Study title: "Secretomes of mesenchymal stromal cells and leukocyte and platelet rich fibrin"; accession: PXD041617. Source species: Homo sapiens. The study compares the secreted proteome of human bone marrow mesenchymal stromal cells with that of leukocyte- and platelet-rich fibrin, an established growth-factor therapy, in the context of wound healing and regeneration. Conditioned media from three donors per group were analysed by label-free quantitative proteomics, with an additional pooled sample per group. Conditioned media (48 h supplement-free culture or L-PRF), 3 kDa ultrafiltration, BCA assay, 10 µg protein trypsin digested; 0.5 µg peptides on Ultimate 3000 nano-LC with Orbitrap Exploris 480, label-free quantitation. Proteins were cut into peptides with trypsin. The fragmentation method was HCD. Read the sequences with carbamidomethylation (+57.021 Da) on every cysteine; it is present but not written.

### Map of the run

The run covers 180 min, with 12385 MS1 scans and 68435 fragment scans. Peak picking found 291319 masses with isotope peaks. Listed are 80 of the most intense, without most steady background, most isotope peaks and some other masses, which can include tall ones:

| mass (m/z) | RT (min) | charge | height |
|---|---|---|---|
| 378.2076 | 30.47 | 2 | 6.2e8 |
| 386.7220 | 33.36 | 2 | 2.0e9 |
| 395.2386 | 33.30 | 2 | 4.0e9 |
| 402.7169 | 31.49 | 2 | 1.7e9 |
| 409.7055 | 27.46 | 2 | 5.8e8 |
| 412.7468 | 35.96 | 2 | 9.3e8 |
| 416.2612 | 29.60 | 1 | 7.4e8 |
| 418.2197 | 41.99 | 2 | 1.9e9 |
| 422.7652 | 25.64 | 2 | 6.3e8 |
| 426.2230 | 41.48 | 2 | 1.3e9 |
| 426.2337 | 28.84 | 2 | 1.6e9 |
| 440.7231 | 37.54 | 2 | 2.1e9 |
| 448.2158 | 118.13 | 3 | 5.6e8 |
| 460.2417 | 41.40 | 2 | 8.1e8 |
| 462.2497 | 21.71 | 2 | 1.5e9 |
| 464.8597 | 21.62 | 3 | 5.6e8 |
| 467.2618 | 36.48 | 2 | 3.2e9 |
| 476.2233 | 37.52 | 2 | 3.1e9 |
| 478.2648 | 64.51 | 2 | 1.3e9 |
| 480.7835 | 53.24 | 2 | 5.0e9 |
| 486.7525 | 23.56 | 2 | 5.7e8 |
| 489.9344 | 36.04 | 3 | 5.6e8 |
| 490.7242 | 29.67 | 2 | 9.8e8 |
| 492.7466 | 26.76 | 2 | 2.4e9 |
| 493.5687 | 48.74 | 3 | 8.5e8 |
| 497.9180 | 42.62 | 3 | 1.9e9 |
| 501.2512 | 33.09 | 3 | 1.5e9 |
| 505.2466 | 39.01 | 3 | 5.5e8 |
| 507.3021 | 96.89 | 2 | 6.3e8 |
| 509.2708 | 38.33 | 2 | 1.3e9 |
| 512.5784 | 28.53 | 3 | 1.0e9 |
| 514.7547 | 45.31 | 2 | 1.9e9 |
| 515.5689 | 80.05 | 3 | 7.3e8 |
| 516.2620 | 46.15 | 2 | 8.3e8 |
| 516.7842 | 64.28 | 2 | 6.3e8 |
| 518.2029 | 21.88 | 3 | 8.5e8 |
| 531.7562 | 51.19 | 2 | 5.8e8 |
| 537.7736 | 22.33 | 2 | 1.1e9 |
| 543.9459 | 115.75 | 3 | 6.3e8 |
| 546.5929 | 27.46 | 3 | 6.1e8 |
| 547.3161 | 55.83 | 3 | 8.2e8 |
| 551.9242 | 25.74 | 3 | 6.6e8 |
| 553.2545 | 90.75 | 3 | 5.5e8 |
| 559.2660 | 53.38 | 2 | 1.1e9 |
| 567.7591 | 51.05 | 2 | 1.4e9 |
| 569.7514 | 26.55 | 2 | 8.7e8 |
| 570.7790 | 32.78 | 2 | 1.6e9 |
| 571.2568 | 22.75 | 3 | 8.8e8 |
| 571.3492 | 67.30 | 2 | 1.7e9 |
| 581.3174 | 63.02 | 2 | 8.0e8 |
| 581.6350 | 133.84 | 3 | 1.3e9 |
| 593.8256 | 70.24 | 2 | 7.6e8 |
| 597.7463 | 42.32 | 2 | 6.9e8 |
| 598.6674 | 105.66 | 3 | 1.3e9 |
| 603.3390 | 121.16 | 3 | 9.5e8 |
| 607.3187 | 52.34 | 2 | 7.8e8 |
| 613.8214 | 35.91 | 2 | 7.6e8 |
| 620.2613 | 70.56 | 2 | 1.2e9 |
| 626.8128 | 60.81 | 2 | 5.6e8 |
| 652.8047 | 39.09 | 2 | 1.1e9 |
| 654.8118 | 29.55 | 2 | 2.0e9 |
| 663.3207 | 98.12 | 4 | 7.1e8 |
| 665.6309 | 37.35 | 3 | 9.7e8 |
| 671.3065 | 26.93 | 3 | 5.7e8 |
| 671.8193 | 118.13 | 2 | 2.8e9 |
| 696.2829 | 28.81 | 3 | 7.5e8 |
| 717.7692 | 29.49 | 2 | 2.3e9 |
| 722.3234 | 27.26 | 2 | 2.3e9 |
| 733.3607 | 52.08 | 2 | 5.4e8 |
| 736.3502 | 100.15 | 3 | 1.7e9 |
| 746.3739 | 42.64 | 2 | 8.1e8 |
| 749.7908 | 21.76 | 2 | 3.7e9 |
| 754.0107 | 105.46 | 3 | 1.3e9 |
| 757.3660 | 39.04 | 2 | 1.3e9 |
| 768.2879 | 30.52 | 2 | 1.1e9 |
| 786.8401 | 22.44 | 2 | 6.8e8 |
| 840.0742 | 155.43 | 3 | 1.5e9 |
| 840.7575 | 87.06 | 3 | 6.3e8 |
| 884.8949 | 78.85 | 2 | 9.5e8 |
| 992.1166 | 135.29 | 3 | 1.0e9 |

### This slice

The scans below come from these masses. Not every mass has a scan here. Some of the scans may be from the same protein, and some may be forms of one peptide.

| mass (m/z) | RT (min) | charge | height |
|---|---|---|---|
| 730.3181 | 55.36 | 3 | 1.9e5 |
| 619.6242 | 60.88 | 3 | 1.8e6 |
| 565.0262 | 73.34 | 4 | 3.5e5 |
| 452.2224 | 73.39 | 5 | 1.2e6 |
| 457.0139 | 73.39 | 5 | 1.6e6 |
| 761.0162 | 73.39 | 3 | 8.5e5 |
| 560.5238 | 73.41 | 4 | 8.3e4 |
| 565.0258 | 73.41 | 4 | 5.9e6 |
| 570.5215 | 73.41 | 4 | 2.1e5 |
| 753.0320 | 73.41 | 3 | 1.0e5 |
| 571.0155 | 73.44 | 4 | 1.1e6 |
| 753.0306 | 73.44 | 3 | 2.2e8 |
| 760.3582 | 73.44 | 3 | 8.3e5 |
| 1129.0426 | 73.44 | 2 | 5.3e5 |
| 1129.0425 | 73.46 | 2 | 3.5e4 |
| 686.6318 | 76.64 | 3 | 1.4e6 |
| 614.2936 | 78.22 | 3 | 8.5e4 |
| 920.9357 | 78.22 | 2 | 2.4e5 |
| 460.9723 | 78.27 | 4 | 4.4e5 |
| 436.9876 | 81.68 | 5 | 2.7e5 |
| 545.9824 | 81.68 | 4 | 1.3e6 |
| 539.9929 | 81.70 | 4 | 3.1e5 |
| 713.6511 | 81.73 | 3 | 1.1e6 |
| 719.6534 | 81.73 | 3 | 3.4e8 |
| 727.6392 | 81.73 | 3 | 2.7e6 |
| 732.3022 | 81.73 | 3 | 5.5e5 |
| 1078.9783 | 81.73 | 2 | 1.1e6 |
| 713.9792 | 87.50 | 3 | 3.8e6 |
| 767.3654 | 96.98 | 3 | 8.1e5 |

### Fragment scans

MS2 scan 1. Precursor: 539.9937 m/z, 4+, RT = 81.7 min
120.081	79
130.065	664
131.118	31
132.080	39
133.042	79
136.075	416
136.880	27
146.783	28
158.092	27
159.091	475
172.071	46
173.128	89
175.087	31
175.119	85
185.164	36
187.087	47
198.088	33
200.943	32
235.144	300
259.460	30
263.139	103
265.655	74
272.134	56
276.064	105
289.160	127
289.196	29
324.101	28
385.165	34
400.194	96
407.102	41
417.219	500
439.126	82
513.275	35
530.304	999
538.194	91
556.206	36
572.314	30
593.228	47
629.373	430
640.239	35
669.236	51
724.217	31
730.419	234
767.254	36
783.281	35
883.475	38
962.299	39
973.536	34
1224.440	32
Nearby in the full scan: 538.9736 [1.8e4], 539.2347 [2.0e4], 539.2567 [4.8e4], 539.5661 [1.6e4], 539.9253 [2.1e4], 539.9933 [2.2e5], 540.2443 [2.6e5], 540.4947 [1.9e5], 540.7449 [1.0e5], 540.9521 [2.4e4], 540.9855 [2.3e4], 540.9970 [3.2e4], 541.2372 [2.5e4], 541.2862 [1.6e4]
Peak identities: 175.119 is y(1)+ | 289.160 is y(2)+ | 417.219 is y(3)+ | 530.304 is y(4)+ | 265.655 is y(4)++ | 629.373 is y(5)+ | 730.419 is y(6)+ | 263.139 is b(2)+ | 538.194 is b(4)+ | 669.236 is b(5)+ | 783.281 is b(6)+ | 158.092 is y(1)-NH3+ | 272.134 is y(2)-NH3+ | 400.194 is y(3)-NH3+ | 513.275 is y(4)-NH3+ | 235.144 is a(2)+ | 172.071 is internal NG | 276.064 is internal CD | 324.101 is internal YC | 407.102 is internal CDM | 439.126 is internal YCD | 133.042 is immonium C(cam) | 136.075 is immonium Y | 159.091 is immonium W
Sequence: VYCDMNTENGGWTVIQNR
Posterior probability: 99%
Source protein: Fibrinogen beta chain (FGB, P02675)

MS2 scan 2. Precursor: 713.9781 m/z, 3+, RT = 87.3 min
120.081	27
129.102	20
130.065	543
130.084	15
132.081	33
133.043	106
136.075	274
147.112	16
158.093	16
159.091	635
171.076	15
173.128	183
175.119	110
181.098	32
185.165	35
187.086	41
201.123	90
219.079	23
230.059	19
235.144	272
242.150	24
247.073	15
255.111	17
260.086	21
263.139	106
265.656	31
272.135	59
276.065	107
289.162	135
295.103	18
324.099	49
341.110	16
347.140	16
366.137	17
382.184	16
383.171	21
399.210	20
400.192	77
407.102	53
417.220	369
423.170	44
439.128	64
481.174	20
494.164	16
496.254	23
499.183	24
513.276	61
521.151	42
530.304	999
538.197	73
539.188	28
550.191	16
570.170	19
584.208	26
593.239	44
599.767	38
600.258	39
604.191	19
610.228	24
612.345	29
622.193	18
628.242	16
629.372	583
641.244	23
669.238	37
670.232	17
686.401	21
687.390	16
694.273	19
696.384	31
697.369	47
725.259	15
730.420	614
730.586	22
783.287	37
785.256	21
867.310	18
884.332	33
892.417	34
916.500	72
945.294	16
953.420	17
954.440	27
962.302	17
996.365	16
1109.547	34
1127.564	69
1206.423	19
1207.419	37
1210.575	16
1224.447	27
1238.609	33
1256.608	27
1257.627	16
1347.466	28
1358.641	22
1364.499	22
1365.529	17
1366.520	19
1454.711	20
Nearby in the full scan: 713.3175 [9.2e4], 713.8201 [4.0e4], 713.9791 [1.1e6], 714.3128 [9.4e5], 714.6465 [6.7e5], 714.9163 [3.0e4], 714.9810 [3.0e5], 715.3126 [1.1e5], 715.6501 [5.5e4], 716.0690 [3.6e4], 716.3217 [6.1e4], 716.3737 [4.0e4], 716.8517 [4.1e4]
Against scan 1, this peptide measures about 17.03 Da lighter. The peaks in common include that scan's b(6)+, y(1)+, y(2)+, y(3)+, y(4)+, y(4)++, y(5)+ and y(6)+.
Peak identities: 175.119 is y(1)+ | 289.162 is y(2)+ | 417.220 is y(3)+ | 530.304 is y(4)+ | 265.656 is y(4)++ | 629.372 is y(5)+ | 730.420 is y(6)+ | 916.500 is y(7)+ | 1127.564 is y(10)+ | 1256.608 is y(11)+ | 263.139 is b(2)+ | 423.170 is b(3)+ | 538.197 is b(4)+ | 669.238 is b(5)+ | 783.287 is b(6)+ | 884.332 is b(7)+ | 158.093 is y(1)-NH3+ | 272.135 is y(2)-NH3+ | 399.210 is y(3)-H2O+ | 400.192 is y(3)-NH3+ | 513.276 is y(4)-NH3+ | 612.345 is y(5)-NH3+ | 1109.547 is y(10)-H2O+ | 867.310 is b(7)-NH3+ | 1206.423 is b(11)-H2O+ | 235.144 is a(2)+ | 641.244 is a(5)+ | 173.128 is internal TV-CO | 201.123 is internal TV | 219.079 is internal DM-CO | 242.150 is internal IQ | 247.073 is internal DM | 276.065 is internal CD | 324.099 is internal YC | 341.110 is internal EN(-17.03)GG | 347.140 is internal MNT | 439.128 is internal YCD | 521.151 is internal CDMN | 570.170 is internal YCDM | 133.043 is immonium C(cam) | 136.075 is immonium Y | 159.091 is immonium W
Sequence: VYCDMNTEN(-17.03)GGWTVIQNR
Posterior probability: 70%
Could also be: other [30%]
Source protein: Fibrinogen beta chain (FGB, P02675), if the peptide is right

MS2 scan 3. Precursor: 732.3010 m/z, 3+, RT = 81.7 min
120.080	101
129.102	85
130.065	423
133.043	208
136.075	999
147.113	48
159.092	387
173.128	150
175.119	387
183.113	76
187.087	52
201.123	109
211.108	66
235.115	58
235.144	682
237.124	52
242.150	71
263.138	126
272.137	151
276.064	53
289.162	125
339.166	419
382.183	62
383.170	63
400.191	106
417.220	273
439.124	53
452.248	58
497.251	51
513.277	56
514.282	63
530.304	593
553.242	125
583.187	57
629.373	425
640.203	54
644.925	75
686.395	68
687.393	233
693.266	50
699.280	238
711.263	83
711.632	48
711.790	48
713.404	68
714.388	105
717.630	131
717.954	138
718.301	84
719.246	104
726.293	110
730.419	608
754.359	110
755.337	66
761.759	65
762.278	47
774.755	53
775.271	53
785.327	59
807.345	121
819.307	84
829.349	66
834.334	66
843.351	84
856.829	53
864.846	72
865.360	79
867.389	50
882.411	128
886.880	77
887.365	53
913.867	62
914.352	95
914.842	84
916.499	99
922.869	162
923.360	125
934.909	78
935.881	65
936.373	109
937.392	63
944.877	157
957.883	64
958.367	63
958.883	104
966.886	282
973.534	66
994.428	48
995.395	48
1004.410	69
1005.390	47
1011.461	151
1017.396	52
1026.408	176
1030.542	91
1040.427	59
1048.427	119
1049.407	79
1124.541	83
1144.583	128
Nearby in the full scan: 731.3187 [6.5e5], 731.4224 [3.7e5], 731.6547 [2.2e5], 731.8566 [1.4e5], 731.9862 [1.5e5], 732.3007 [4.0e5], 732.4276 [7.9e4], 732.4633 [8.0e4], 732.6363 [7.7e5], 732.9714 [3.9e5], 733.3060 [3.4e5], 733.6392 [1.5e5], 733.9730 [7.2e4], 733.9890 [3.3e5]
Against scan 1, this peptide measures about 37.94 Da heavier. Shared peaks include that scan's b(2)+, y(1)+, y(2)+, y(3)+, y(4)+, y(5)+ and y(6)+.
Peak identities: 175.119 is y(1)+ | 289.162 is y(2)+ | 417.220 is y(3)+ | 530.304 is y(4)+ | 629.373 is y(5)+ | 730.419 is y(6)+ | 916.499 is y(7)+ | 1030.542 is y(9)+ | 1144.583 is y(10)+ | 829.349 is y(14)++ | 966.886 is y(16)++ | 644.925 is y(16)+++ | 699.280 is y(17)+++ | 263.138 is b(2)+ | 272.137 is y(2)-NH3+ | 400.191 is y(3)-NH3+ | 513.277 is y(4)-NH3+ | 957.883 is y(16)-H2O++ | 958.367 is y(16)-NH3++ | 235.144 is a(2)+ | 726.293 is prec-H2O+++ | 173.128 is internal TV-CO | 183.113 is internal TV-H2O | 201.123 is internal TV | 242.150 is internal IQ | 276.064 is internal CD | 133.043 is immonium C(cam) | 136.075 is immonium Y | 159.092 is immonium W
Sequence: VYCDMNTENGGWTVIQNR plus a calcium ion in place of two protons (+37.947 Da), site not determined
Posterior probability: 90%
Source protein: Fibrinogen beta chain (FGB, P02675)

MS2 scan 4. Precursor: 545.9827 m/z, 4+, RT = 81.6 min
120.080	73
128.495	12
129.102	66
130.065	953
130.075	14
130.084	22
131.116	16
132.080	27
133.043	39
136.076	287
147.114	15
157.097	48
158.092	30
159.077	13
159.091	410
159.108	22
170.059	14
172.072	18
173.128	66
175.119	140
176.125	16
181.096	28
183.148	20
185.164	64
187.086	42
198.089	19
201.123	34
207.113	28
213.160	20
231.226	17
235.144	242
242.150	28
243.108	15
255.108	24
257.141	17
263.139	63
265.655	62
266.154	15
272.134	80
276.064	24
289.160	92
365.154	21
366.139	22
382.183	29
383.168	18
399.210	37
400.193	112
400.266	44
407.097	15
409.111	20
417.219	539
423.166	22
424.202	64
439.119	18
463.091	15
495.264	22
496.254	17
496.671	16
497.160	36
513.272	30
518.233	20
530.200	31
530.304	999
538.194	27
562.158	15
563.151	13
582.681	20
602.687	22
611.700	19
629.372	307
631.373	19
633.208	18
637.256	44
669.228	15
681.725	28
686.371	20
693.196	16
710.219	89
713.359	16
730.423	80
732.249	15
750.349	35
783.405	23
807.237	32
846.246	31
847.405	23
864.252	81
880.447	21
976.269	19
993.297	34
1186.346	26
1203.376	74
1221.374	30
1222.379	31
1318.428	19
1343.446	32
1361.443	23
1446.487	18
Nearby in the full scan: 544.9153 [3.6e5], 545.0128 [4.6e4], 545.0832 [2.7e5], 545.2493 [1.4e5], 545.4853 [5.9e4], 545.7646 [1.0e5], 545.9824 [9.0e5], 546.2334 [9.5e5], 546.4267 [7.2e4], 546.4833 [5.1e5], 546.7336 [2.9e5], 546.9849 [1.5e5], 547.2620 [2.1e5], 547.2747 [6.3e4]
Relative to scan 1, the neutral mass is about 23.96 Da heavier. Recurring here: scan 1's b(2)+, y(1)+, y(2)+, y(3)+, y(4)+, y(4)++, y(5)+ and y(6)+. Moved by the same mass: scan 1's b(4)+ to 562.158, b(5)+ to 693.196, b(6)+ to 807.237.
Peak identities: 175.119 is y(1)+ | 289.160 is y(2)+ | 417.219 is y(3)+ | 530.304 is y(4)+ | 265.655 is y(4)++ | 629.372 is y(5)+ | 730.423 is y(6)+ | 263.139 is b(2)+ | 423.166 is b(3)+ | 562.158 is b(4)+ | 693.196 is b(5)+ | 807.237 is b(6)+ | 158.092 is y(1)-NH3+ | 272.134 is y(2)-NH3+ | 399.210 is y(3)-H2O+ | 400.193 is y(3)-NH3+ | 513.272 is y(4)-NH3+ | 257.141 is y(4)-NH3++ | 235.144 is a(2)+ | 172.072 is internal NG | 173.128 is internal TV-CO | 185.164 is internal VI-CO | 201.123 is internal TV | 213.160 is internal VI | 242.150 is internal IQ | 243.108 is internal QN | 133.043 is immonium C(cam) | 136.076 is immonium Y | 159.091 is immonium W
Sequence: VYCDMNTENGGWTVIQNR with an aluminium ion in place of three protons (+23.958 Da) (unlocalised)
Posterior probability: 90%
Source protein: Fibrinogen beta chain (FGB, P02675)

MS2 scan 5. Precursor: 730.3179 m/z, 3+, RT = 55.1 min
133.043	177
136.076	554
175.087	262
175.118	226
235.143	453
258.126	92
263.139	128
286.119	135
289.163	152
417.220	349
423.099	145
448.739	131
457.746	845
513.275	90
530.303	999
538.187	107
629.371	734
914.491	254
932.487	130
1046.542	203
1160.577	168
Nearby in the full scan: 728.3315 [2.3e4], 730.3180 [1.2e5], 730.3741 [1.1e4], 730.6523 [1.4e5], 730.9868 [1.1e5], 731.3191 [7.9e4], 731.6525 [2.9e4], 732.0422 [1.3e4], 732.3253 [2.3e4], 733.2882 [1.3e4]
Relative to scan 1, this peptide measures about 31.99 Da heavier. The peaks in common include scan 1's b(2)+, b(4)+, y(1)+, y(2)+, y(3)+, y(4)+ and y(5)+.
Peak identities: 175.118 is y(1)+ | 289.163 is y(2)+ | 417.220 is y(3)+ | 530.303 is y(4)+ | 629.371 is y(5)+ | 932.487 is y(7)+ | 1046.542 is y(9)+ | 1160.577 is y(10)+ | 263.139 is b(2)+ | 538.187 is b(4)+ | 513.275 is y(4)-NH3+ | 914.491 is y(7)-H2O+ | 457.746 is y(7)-H2O++ | 235.143 is a(2)+ | 423.099 is internal CDM(+15.99) | 133.043 is immonium C(cam) | 136.076 is immonium Y
Sequence: VYCDM(+15.99)NTENGGW(+15.99)TVIQNR
Posterior probability: 70%
Could also be: other [30%]
Source protein: Fibrinogen beta chain (FGB, P02675), if the peptide is right

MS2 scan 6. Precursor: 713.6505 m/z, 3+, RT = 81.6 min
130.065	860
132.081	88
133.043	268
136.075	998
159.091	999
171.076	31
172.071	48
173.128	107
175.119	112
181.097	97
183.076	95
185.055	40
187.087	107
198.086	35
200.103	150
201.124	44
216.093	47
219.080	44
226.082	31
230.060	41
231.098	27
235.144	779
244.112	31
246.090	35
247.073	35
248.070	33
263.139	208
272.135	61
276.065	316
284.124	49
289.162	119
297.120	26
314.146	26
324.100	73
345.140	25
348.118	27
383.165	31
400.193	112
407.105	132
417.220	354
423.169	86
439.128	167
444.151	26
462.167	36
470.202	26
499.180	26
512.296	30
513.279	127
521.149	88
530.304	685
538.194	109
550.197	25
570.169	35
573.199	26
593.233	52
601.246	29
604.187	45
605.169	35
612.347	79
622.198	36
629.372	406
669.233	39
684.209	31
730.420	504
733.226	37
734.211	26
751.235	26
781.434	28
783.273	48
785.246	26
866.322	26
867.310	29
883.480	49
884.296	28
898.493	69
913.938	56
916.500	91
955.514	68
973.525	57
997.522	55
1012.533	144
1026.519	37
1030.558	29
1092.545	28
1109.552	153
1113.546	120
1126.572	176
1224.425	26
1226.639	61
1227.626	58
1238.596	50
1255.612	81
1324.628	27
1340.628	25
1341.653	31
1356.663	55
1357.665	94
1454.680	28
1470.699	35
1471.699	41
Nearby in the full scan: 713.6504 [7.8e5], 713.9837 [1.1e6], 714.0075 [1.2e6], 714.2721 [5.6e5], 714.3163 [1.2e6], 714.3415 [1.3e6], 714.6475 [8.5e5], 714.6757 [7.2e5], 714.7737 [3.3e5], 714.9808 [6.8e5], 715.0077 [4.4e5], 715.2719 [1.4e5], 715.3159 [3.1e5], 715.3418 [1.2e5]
Peak identities: none
Sequence: none found

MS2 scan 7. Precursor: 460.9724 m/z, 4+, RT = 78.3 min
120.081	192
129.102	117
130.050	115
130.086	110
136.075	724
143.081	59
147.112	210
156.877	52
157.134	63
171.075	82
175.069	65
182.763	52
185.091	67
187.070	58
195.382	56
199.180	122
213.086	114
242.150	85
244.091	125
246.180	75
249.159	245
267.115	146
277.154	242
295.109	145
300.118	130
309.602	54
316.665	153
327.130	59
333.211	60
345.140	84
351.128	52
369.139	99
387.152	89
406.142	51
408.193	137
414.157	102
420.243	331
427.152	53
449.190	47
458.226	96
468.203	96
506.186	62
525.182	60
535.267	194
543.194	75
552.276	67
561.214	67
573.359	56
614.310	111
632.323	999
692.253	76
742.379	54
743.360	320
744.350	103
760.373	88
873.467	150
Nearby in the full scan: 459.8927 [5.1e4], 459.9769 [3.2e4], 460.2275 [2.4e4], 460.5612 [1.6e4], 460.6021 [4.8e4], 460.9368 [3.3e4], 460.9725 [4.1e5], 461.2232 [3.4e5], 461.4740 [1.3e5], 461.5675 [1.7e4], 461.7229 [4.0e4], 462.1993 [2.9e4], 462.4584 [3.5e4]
Peak identities: 147.112 is y(1)+ | 246.180 is y(2)+ | 333.211 is y(3)+ | 420.243 is y(4)+ | 535.267 is y(5)+ | 632.323 is y(6)+ | 316.665 is y(6)++ | 760.373 is y(7)+ | 873.467 is y(8)+ | 244.091 is b(3)+ | 345.140 is b(4)+ | 561.214 is b(6)+ | 692.253 is b(7)+ | 129.102 is y(1)-H2O+ | 130.086 is y(1)-NH3+ | 614.310 is y(6)-H2O+ | 742.379 is y(7)-H2O+ | 743.360 is y(7)-NH3+ | 327.130 is b(4)-H2O+ | 414.157 is b(5)-H2O+ | 175.069 is internal SS | 185.091 is internal PD-CO | 187.070 is internal GE | 213.086 is internal PD | 242.150 is internal IQ | 249.159 is internal YL-CO | 267.115 is internal MY-CO | 277.154 is internal YL | 295.109 is internal MY | 300.118 is internal PDS | 387.152 is internal PDSS | 408.193 is internal MYL | 136.075 is immonium Y
Sequence: GGETSEMYLIQPDSSVK
Posterior probability: 99%
Source protein: Fibrinogen beta chain (FGB, P02675)

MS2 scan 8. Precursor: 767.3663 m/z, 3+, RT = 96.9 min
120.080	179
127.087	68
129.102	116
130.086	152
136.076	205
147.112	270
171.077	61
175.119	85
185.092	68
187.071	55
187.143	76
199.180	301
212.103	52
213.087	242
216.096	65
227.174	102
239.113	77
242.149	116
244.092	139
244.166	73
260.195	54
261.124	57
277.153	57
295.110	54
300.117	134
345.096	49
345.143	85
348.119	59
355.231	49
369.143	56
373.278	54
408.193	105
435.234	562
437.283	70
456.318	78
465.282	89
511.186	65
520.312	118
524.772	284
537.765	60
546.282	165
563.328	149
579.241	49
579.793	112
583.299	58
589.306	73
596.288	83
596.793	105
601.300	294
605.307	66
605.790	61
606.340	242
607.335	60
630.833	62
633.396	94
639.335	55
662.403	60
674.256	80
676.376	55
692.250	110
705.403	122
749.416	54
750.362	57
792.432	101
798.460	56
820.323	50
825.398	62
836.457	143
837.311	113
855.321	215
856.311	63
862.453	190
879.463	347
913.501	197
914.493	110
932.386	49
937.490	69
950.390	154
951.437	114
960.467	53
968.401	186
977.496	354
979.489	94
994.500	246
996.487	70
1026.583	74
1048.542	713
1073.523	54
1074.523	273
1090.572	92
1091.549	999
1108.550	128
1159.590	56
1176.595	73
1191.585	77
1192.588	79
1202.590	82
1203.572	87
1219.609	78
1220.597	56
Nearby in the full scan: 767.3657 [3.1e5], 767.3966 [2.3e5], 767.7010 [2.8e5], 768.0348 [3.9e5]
Relative to scan 7, this peptide measures about 459.22 Da heavier. The peaks in common include scan 7's b(3)+, b(4)+ and b(7)+. Moved by the same mass: scan 7's y(1)+ to 606.340 (y(4)+ here), y(2)+ to 705.403 (y(5)+ here), y(3)+ to 792.432 (y(6)+ here), y(4)+ to 879.463 (y(7)+ here), y(5)+ to 994.500 (y(8)+ here).
Peak identities: 175.119 is y(1)+ | 435.234 is y(3)+ | 606.340 is y(4)+ | 705.403 is y(5)+ | 792.432 is y(6)+ | 879.463 is y(7)+ | 994.500 is y(8)+ | 1091.549 is y(9)+ | 546.282 is y(9)++ | 1219.609 is y(10)+ | 244.092 is b(3)+ | 345.143 is b(4)+ | 692.250 is b(7)+ | 855.321 is b(8)+ | 968.401 is b(9)+ | 589.306 is y(4)-NH3+ | 862.453 is y(7)-NH3+ | 1073.523 is y(9)-H2O+ | 1074.523 is y(9)-NH3+ | 537.765 is y(9)-NH3++ | 1202.590 is y(10)-NH3+ | 601.300 is y(10)-H2O++ | 674.256 is b(7)-H2O+ | 837.311 is b(8)-H2O+ | 950.390 is b(9)-H2O+ | 216.096 is a(3)+ | 185.092 is internal PD-CO | 187.071 is internal GE | 199.180 is internal LI-CO | 213.087 is internal PD | 227.174 is internal LI | 242.149 is internal IQ | 261.124 is internal PY | 277.153 is internal YL | 295.110 is internal MY | 300.117 is internal PDS | 408.193 is internal MYL | 511.186 is internal SEMY | 136.076 is immonium Y
Sequence: GGETSEMYLIQPDSSVK(+43.01)PYR
Posterior probability: 90%
Source protein: Fibrinogen beta chain (FGB, P02675)

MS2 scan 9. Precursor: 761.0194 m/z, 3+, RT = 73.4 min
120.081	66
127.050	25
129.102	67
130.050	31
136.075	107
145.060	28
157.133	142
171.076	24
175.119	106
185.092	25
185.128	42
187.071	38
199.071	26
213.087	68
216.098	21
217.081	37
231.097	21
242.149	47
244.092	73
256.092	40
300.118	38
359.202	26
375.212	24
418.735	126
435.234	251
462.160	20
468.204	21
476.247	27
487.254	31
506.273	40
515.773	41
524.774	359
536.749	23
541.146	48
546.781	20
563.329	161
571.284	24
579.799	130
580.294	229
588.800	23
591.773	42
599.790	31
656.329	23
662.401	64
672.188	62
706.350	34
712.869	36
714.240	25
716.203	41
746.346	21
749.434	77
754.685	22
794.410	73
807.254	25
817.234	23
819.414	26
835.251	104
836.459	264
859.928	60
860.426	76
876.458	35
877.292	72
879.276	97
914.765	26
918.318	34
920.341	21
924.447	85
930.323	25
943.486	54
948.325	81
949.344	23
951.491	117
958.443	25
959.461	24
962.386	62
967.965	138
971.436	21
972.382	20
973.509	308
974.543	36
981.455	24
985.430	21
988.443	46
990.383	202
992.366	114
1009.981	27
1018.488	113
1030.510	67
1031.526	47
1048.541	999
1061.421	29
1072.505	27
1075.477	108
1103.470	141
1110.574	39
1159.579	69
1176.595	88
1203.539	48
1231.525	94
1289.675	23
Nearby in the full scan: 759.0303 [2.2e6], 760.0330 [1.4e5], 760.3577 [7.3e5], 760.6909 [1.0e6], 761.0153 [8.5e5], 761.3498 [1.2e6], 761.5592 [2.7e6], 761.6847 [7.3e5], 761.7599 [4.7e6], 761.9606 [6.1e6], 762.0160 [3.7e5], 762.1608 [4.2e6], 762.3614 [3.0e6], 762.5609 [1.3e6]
Compared with scan 8, this peptide measures about 19.04 Da lighter. Recurring here: that scan's b(3)+, y(1)+ and y(3)+.
Peak identities: 175.119 is y(1)+ | 435.234 is y(3)+ | 563.329 is y(4)+ | 662.401 is y(5)+ | 749.434 is y(6)+ | 375.212 is y(6)++ | 836.459 is y(7)+ | 418.735 is y(7)++ | 951.491 is y(8)+ | 476.247 is y(8)++ | 1048.541 is y(9)+ | 524.774 is y(9)++ | 1176.595 is y(10)+ | 588.800 is y(10)++ | 1289.675 is y(11)+ | 244.092 is b(3)+ | 716.203 is b(7)+ | 879.276 is b(8)+ | 992.366 is b(9)+ | 1031.526 is y(9)-NH3+ | 515.773 is y(9)-H2O++ | 1159.579 is y(10)-NH3+ | 579.799 is y(10)-H2O++ | 580.294 is y(10)-NH3++ | 1075.477 is y(18)-NH3++ | 216.098 is a(3)+ | 185.092 is internal PD-CO | 187.071 is internal GE | 213.087 is internal PD | 231.097 is internal ET | 242.149 is internal IQ | 300.118 is internal PDS | 136.075 is immonium Y
Sequence: GGETSEMYLIQPDSSVKPYR with an aluminium ion in place of three protons (+23.958 Da); the site is not settled
Posterior probability: 90%
Source protein: Fibrinogen beta chain (FGB, P02675)

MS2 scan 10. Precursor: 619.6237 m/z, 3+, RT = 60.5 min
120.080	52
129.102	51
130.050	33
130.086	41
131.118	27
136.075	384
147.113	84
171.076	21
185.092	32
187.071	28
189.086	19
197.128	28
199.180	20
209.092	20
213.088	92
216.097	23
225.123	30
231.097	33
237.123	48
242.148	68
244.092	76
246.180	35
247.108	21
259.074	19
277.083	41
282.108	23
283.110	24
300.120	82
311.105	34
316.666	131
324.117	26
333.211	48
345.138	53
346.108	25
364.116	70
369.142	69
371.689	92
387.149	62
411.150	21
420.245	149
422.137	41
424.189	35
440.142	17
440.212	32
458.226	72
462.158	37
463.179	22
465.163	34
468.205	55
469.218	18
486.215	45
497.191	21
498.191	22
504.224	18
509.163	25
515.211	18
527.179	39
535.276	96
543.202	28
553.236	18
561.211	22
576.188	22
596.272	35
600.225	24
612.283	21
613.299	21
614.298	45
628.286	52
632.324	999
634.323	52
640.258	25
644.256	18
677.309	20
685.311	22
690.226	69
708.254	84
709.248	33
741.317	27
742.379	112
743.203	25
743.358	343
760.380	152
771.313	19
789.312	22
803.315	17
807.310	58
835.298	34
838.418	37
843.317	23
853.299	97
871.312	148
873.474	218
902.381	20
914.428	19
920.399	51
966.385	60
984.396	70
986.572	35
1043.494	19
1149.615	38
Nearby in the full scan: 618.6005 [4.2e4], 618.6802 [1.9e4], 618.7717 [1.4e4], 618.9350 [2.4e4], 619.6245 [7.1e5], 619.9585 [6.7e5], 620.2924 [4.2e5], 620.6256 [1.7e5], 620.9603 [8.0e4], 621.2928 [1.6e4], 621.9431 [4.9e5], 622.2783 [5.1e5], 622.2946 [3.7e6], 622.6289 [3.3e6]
Compared with scan 7, the neutral mass is about 15.99 Da heavier. The peaks in common include scan 7's y(2)+, y(3)+, y(4)+, y(5)+, y(6)+, y(6)++, y(7)+ and y(8)+. Moved by the same mass: scan 7's b(7)+ to 708.254.
Peak identities: 147.113 is y(1)+ | 246.180 is y(2)+ | 333.211 is y(3)+ | 420.245 is y(4)+ | 535.276 is y(5)+ | 632.324 is y(6)+ | 316.666 is y(6)++ | 760.380 is y(7)+ | 873.474 is y(8)+ | 1149.615 is y(10)+ | 244.092 is b(3)+ | 345.138 is b(4)+ | 561.211 is b(6)+ | 708.254 is b(7)+ | 871.312 is b(8)+ | 984.396 is b(9)+ | 129.102 is y(1)-H2O+ | 130.086 is y(1)-NH3+ | 742.379 is y(7)-H2O+ | 743.358 is y(7)-NH3+ | 371.689 is y(7)-H2O++ | 543.202 is b(6)-H2O+ | 807.310 is b(8)-CH4SO+ | 853.299 is b(8)-H2O+ | 920.399 is b(9)-CH4SO+ | 966.385 is b(9)-H2O+ | 216.097 is a(3)+ | 843.317 is a(8)+ | 171.076 is internal TS-H2O | 185.092 is internal PD-CO | 187.071 is internal GE | 189.086 is internal TS | 213.088 is internal PD | 231.097 is internal ET | 242.148 is internal IQ | 259.074 is internal EM(+15.99)-H2O | 277.083 is internal EM(+15.99) | 282.108 is internal PDS-H2O | 283.110 is internal M(+15.99)Y-CO | 300.120 is internal PDS | 311.105 is internal M(+15.99)Y | 346.108 is internal SEM(+15.99)-H2O | 364.116 is internal SEM(+15.99) | 387.149 is internal PDSS | 424.189 is internal M(+15.99)YL | 465.163 is internal TSEM(+15.99) | 486.215 is internal PDSSV | 527.179 is internal SEM(+15.99)Y | 136.075 is immonium Y
Sequence: GGETSEM(+15.99)YLIQPDSSVK
Posterior probability: 99%
Source protein: Fibrinogen beta chain (FGB, P02675)

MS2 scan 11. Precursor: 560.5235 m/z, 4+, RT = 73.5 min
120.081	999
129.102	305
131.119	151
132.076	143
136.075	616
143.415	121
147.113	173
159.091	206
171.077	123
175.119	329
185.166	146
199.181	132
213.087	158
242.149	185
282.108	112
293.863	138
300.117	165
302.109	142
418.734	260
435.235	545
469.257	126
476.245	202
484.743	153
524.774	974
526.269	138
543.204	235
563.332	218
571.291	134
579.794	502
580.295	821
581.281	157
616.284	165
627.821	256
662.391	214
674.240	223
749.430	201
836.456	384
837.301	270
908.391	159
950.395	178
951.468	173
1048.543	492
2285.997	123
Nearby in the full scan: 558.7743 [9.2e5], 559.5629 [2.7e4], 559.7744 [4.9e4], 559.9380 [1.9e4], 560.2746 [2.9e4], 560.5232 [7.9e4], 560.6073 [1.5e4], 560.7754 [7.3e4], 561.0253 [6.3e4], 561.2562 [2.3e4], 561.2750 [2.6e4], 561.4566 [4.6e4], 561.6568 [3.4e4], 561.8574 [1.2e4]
Peak identities: 175.119 is y(1)+ | 435.235 is y(3)+ | 563.332 is y(4)+ | 662.391 is y(5)+ | 749.430 is y(6)+ | 836.456 is y(7)+ | 418.734 is y(7)++ | 476.245 is y(8)++ | 1048.543 is y(9)+ | 524.774 is y(9)++ | 543.204 is b(6)+ | 674.240 is b(7)+ | 837.301 is b(8)+ | 950.395 is b(9)+ | 951.468 is b(18)++ | 579.794 is y(10)-H2O++ | 580.295 is y(10)-NH3++ | 171.077 is internal T(-18.01)S | 213.087 is internal ET(-18.01) | 242.149 is internal IQ | 282.108 is internal ET(-18.01)S-H2O | 300.117 is internal ET(-18.01)S | 136.075 is immonium Y
Sequence: GGET(-18.01)SEMYLIQPDSSVKPYR
Posterior probability: 35%
Could also be: GGETS(-18.01)EMYLIQPDSSVKPYR [25%]; GGE(-18.01)TSEMYLIQPDSSVKPYR [15%]; GGETSE(-18.01)MYLIQPDSSVKPYR [15%]; other [10%]
The peaks do not settle the modification site.
Source protein: Fibrinogen beta chain (FGB, P02675)

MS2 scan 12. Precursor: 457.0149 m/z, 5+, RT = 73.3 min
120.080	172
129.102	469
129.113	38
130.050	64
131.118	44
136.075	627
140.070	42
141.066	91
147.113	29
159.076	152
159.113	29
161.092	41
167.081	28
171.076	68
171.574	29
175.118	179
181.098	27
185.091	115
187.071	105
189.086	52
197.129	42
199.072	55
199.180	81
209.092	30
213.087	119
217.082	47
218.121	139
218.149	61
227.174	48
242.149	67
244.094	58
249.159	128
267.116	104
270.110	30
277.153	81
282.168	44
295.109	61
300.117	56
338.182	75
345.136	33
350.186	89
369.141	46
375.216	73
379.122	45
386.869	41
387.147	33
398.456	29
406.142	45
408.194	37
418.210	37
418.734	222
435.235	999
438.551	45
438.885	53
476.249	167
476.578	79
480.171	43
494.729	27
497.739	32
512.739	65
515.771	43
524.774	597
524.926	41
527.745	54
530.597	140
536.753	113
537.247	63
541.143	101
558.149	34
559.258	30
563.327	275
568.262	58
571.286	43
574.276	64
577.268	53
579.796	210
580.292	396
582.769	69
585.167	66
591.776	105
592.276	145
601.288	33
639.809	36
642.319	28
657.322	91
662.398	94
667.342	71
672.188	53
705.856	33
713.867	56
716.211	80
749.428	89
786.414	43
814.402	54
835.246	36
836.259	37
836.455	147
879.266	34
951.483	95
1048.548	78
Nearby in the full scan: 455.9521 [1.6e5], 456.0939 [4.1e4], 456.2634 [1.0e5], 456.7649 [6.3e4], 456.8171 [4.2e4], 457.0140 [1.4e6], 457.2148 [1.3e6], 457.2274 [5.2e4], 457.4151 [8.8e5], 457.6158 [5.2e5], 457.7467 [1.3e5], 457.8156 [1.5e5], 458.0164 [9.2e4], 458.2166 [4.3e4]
Same neutral mass and time as scan 9, whose y(6)+, y(6)++, y(7)+, y(7)++, y(8)+, y(8)++, y(9)+ and y(9)++ recur. So this is probably the same peptide, though this scan can't settle it alone.
Peak identities: none
Sequence: not identified

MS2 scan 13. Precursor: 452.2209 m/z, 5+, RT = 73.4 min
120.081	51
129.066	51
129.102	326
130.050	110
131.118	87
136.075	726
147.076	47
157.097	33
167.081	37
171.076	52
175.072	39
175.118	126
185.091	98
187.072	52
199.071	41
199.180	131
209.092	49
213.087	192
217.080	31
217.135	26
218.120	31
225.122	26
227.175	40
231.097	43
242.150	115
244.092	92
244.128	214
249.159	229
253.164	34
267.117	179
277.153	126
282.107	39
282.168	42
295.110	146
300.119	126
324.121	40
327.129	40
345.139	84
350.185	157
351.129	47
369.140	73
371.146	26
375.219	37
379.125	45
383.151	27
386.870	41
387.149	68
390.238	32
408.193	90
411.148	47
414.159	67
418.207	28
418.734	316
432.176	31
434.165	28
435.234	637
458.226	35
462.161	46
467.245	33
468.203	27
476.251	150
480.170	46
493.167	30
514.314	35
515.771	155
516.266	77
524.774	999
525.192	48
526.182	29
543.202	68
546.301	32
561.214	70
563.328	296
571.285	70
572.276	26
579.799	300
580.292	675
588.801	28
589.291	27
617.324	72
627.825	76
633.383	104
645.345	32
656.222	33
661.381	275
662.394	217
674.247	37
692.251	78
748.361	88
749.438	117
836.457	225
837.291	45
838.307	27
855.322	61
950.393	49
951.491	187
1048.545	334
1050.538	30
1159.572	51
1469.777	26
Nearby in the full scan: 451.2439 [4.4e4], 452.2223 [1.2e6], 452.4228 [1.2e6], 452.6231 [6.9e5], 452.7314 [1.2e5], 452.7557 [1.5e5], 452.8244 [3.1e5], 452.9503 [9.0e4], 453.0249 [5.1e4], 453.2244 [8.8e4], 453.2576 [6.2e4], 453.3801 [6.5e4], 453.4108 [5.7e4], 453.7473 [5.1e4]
Against scan 9, this peptide measures about 23.97 Da lighter. The peaks in common include that scan's y(6)++, y(7)+, y(7)++, y(8)+, y(8)++, y(9)+, y(9)++ and y(10)++. Shifted by that mass: scan 9's b(7)+ to 692.251, b(8)+ to 855.322.
Peak identities: 175.118 is y(1)+ | 435.234 is y(3)+ | 218.120 is y(3)++ | 563.328 is y(4)+ | 282.168 is y(4)++ | 662.394 is y(5)+ | 749.438 is y(6)+ | 375.219 is y(6)++ | 836.457 is y(7)+ | 418.734 is y(7)++ | 951.491 is y(8)+ | 476.251 is y(8)++ | 1048.545 is y(9)+ | 524.774 is y(9)++ | 350.185 is y(9)+++ | 588.801 is y(10)++ | 645.345 is y(11)++ | 244.092 is b(3)+ | 345.139 is b(4)+ | 432.176 is b(5)+ | 561.214 is b(6)+ | 692.251 is b(7)+ | 855.322 is b(8)+ | 418.207 is y(3)-NH3+ | 546.301 is y(4)-NH3+ | 467.245 is y(8)-H2O++ | 515.771 is y(9)-H2O++ | 516.266 is y(9)-NH3++ | 1159.572 is y(10)-NH3+ | 579.799 is y(10)-H2O++ | 580.292 is y(10)-NH3++ | 327.129 is b(4)-H2O+ | 414.159 is b(5)-H2O+ | 543.202 is b(6)-H2O+ | 674.247 is b(7)-H2O+ | 950.393 is b(9)-H2O+ | 147.076 is internal SS-CO | 175.072 is internal SS | 185.091 is internal PD-CO | 187.072 is internal GE | 199.071 is internal SE-H2O | 199.180 is internal LI-CO | 213.087 is internal PD | 217.080 is internal SE | 227.175 is internal LI | 231.097 is internal ET | 242.150 is internal IQ | 249.159 is internal YL-CO | 267.117 is internal MY-CO | 277.153 is internal YL | 282.107 is internal PDS-H2O | 295.110 is internal MY | 300.119 is internal PDS | 387.149 is internal PDSS | 390.238 is internal YLI | 408.193 is internal MYL | 136.075 is immonium Y
Sequence: GGETSEMYLIQPDSSVKPYR
Posterior probability: 99%
Source protein: Fibrinogen beta chain (FGB, P02675)

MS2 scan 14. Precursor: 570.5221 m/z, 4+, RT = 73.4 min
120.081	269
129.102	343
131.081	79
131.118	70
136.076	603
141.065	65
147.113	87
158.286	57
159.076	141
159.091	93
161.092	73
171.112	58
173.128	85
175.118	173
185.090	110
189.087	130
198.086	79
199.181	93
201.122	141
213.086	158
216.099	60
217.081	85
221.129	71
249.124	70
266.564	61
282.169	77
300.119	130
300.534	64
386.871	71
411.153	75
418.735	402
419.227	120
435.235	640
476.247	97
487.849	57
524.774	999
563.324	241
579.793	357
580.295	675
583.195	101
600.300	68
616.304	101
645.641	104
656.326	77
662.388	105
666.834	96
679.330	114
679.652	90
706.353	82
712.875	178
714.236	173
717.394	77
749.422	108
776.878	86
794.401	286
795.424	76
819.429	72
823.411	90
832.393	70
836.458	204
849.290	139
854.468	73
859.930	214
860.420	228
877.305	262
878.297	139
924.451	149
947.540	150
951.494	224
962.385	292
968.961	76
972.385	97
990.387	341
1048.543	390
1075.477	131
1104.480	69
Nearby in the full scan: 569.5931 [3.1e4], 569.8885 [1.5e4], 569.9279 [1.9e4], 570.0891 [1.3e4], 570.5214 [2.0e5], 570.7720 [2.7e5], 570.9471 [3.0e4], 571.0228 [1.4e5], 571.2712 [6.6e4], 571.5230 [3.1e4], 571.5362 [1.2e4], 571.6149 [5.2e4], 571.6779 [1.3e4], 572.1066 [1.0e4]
Against scan 13, this peptide measures about 21.99 Da heavier. Recurring here: scan 13's y(5)+, y(6)+, y(7)+, y(7)++, y(8)+, y(8)++, y(9)+ and y(9)++. Moved by the same mass: that scan's b(6)+ to 583.195, b(7)+ to 714.236, b(8)+ to 877.305.
Peak identities: 175.118 is y(1)+ | 435.235 is y(3)+ | 563.324 is y(4)+ | 282.169 is y(4)++ | 662.388 is y(5)+ | 749.422 is y(6)+ | 836.458 is y(7)+ | 418.735 is y(7)++ | 951.494 is y(8)+ | 476.247 is y(8)++ | 1048.543 is y(9)+ | 524.774 is y(9)++ | 924.451 is y(15)++ | 645.641 is y(16)+++ | 679.330 is y(17)+++ | 583.195 is b(6)+ | 714.236 is b(7)+ | 877.305 is b(8)+ | 990.387 is b(9)+ | 819.429 is y(7)-NH3+ | 579.793 is y(10)-H2O++ | 580.295 is y(10)-NH3++ | 972.385 is b(9)-H2O+ | 216.099 is a(3)+ | 962.385 is a(9)+ | 161.092 is internal TS-CO | 185.090 is internal PD-CO | 189.087 is internal TS | 213.086 is internal PD | 300.119 is internal PDS | 136.076 is immonium Y
Sequence: GGETSEMYLIQPDSSVKPYR + a sodium ion in place of a proton (+21.982 Da) (site open)
Posterior probability: 90%
Source protein: Fibrinogen beta chain (FGB, P02675)

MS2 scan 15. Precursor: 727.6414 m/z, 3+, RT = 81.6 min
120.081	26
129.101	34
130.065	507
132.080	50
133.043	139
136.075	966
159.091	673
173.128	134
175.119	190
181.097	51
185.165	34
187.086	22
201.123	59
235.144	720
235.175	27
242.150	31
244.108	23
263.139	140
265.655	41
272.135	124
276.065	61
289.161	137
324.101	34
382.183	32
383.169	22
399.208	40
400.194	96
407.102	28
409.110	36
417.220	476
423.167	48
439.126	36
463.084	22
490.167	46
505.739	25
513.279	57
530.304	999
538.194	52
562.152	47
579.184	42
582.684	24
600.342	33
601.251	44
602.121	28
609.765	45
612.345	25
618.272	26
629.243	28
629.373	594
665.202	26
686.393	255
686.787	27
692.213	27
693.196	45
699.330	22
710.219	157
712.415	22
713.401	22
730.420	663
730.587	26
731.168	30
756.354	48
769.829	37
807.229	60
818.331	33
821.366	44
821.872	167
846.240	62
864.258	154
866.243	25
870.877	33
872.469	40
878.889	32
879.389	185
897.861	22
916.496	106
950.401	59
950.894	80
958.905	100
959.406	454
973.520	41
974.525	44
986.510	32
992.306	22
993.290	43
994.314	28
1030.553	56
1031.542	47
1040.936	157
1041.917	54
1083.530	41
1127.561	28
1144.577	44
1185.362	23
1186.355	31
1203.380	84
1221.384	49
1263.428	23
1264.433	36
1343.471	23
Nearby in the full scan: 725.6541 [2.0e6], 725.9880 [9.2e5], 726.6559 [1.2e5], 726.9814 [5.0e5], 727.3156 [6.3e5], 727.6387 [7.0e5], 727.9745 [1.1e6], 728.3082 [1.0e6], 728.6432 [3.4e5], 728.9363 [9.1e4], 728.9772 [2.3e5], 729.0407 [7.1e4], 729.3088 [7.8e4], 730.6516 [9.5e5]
Same neutral mass as scan 4, in a different charge state and at about the same time. Recurring here: that scan's b(6)+, y(1)+, y(2)+, y(3)+, y(4)+, y(4)++, y(5)+ and y(6)+.
Peak identities: 175.119 is y(1)+ | 289.161 is y(2)+ | 417.220 is y(3)+ | 530.304 is y(4)+ | 265.655 is y(4)++ | 629.373 is y(5)+ | 730.420 is y(6)+ | 916.496 is y(7)+ | 973.520 is y(8)+ | 1030.553 is y(9)+ | 1144.577 is y(10)+ | 263.139 is b(2)+ | 423.167 is b(3)+ | 562.152 is b(4)+ | 693.196 is b(5)+ | 807.229 is b(6)+ | 272.135 is y(2)-NH3+ | 399.208 is y(3)-H2O+ | 400.194 is y(3)-NH3+ | 513.279 is y(4)-NH3+ | 612.345 is y(5)-NH3+ | 712.415 is y(6)-H2O+ | 713.401 is y(6)-NH3+ | 1127.561 is y(10)-NH3+ | 870.877 is y(15)-H2O++ | 950.894 is y(16)-H2O++ | 235.144 is a(2)+ | 665.202 is a(5)+ | 173.128 is internal TV-CO | 201.123 is internal TV | 242.150 is internal IQ | 244.108 is internal GW | 324.101 is internal YC | 463.084 is internal YCD(+23.96) | 133.043 is immonium C(cam) | 136.075 is immonium Y | 159.091 is immonium W | 974.525 is y(8)+ isotope
Sequence: VYCDMNTENGGWTVIQNR with an aluminium ion in place of three protons (+23.958 Da) (unlocalised)
Posterior probability: 90%
Source protein: Fibrinogen beta chain (FGB, P02675)

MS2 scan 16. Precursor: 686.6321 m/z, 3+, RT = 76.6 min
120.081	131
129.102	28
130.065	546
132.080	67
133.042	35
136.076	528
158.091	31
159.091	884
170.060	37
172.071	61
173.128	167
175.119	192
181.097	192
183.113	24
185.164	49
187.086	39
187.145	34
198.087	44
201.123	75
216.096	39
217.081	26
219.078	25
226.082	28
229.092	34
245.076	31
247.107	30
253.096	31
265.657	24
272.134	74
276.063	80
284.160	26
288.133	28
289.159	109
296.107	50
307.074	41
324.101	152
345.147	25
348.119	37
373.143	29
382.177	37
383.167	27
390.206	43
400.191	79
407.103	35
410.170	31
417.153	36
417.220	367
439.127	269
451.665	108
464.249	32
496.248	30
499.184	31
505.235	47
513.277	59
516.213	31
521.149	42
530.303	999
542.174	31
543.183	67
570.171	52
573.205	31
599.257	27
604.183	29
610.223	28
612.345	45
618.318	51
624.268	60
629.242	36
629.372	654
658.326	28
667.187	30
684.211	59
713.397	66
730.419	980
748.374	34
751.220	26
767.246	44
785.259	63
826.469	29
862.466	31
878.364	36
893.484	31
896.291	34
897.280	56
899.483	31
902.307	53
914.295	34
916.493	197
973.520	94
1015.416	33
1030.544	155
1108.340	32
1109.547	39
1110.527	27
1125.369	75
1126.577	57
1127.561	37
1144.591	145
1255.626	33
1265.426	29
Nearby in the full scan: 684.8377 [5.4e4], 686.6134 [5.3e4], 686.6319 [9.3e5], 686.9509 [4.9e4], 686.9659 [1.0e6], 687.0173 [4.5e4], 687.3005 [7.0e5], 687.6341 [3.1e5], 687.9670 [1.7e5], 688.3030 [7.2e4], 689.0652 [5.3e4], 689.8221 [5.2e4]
Against scan 1, the neutral mass is about 99.07 Da lighter. The peaks in common include that scan's y(1)+, y(2)+, y(3)+, y(4)+, y(4)++, y(5)+ and y(6)+. Moved by the same mass: scan 1's b(4)+ to 439.127 (b(3)+ here), b(5)+ to 570.171 (b(4)+ here), b(6)+ to 684.211 (b(5)+ here).
Peak identities: 175.119 is y(1)+ | 289.159 is y(2)+ | 417.220 is y(3)+ | 530.303 is y(4)+ | 265.657 is y(4)++ | 629.372 is y(5)+ | 730.419 is y(6)+ | 916.493 is y(7)+ | 973.520 is y(8)+ | 1030.544 is y(9)+ | 1144.591 is y(10)+ | 324.101 is b(2)+ | 439.127 is b(3)+ | 570.171 is b(4)+ | 684.211 is b(5)+ | 785.259 is b(6)+ | 914.295 is b(7)+ | 158.091 is y(1)-NH3+ | 272.134 is y(2)-NH3+ | 400.191 is y(3)-NH3+ | 513.277 is y(4)-NH3+ | 612.345 is y(5)-NH3+ | 713.397 is y(6)-NH3+ | 1126.577 is y(10)-H2O+ | 1127.561 is y(10)-NH3+ | 1255.626 is y(11)-H2O+ | 667.187 is b(5)-NH3+ | 767.246 is b(6)-H2O+ | 896.291 is b(7)-H2O+ | 897.280 is b(7)-NH3+ | 1125.369 is b(10)-NH3+ | 296.107 is a(2)+ | 542.174 is a(4)+ | 172.071 is internal NG | 173.128 is internal TV-CO | 183.113 is internal TV-H2O | 198.087 is internal NT-H2O | 201.123 is internal TV | 216.096 is internal NT | 229.092 is internal NGG | 276.063 is internal CD | 288.133 is internal WT | 407.103 is internal CDM | 521.149 is internal CDMN | 133.042 is immonium C(cam) | 136.076 is immonium Y | 159.091 is immonium W
Sequence: YCDMNTENGGWTVIQNR
Posterior probability: 99%
Source protein: Fibrinogen beta chain (FGB, P02675)

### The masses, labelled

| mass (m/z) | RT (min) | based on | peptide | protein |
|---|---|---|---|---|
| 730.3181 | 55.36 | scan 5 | VYCDM(+15.99)NTENGGW(+15.99)TVIQNR (uncertain) | FGB, if the peptide is right |
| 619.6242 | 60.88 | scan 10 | GGETSEM(+15.99)YLIQPDSSVK | FGB |
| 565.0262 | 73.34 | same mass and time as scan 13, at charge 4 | GGETSEMYLIQPDSSVKPYR | FGB |
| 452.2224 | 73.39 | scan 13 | GGETSEMYLIQPDSSVKPYR | FGB |
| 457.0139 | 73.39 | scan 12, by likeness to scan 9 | GGETSEMYLIQPDSSVKPYR with an aluminium ion in place of three protons (+23.958 Da); the site is not settled | FGB |
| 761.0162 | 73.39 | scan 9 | GGETSEMYLIQPDSSVKPYR and an aluminium ion in place of three protons (+23.958 Da), position not fixed by the fragments | FGB |
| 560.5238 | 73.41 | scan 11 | GGET(-18.01)SEMYLIQPDSSVKPYR (site uncertain) | FGB |
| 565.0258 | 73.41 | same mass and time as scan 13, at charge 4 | GGETSEMYLIQPDSSVKPYR | FGB |
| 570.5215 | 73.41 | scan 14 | GGETSEMYLIQPDSSVKPYR with a sodium ion in place of a proton (+21.982 Da) (unlocalised) | FGB |
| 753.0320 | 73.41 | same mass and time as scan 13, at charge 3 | GGETSEMYLIQPDSSVKPYR | FGB |
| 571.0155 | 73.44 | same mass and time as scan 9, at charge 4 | GGETSEMYLIQPDSSVKPYR and an aluminium ion in place of three protons (+23.958 Da), position not fixed by the fragments | FGB |
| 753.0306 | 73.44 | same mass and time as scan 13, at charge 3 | GGETSEMYLIQPDSSVKPYR | FGB |
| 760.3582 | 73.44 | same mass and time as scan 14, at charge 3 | GGETSEMYLIQPDSSVKPYR with a sodium ion in place of a proton (+21.982 Da); the site is not settled | FGB |
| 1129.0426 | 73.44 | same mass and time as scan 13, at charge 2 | GGETSEMYLIQPDSSVKPYR | FGB |
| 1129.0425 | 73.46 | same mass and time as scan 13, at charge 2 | GGETSEMYLIQPDSSVKPYR | FGB |
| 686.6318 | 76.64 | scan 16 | YCDMNTENGGWTVIQNR | FGB |
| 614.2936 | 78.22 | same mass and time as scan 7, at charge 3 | GGETSEMYLIQPDSSVK | FGB |
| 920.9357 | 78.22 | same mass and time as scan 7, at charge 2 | GGETSEMYLIQPDSSVK | FGB |
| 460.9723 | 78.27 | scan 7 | GGETSEMYLIQPDSSVK | FGB |
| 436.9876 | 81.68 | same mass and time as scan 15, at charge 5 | VYCDMNTENGGWTVIQNR + an aluminium ion in place of three protons (+23.958 Da) (site open) | FGB |
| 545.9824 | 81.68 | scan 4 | VYCDMNTENGGWTVIQNR and an aluminium ion in place of three protons (+23.958 Da), position not fixed by the fragments | FGB |
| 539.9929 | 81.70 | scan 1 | VYCDMNTENGGWTVIQNR | FGB |
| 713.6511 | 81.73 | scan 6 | unassigned | - |
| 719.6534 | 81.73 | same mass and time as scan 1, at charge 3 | VYCDMNTENGGWTVIQNR | FGB |
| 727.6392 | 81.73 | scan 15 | VYCDMNTENGGWTVIQNR and an aluminium ion in place of three protons (+23.958 Da), position not fixed by the fragments | FGB |
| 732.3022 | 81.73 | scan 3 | VYCDMNTENGGWTVIQNR, carrying a calcium ion in place of two protons (+37.947 Da) at an undetermined site | FGB |
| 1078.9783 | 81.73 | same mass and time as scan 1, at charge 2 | VYCDMNTENGGWTVIQNR | FGB |
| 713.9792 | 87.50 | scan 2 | VYCDMNTEN(-17.03)GGWTVIQNR (uncertain) | FGB, if the peptide is right |
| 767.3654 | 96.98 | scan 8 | GGETSEMYLIQPDSSVK(+43.01)PYR | FGB |

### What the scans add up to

- Scans 1, 3, 4, 7, 8, 9, 10, 11, 13, 14, 15 and 16: 4 peptides of Fibrinogen beta chain (FGB, P02675). These scans cover residues 248-285 of its 491 residues. Scans 2 and 5 may belong here too.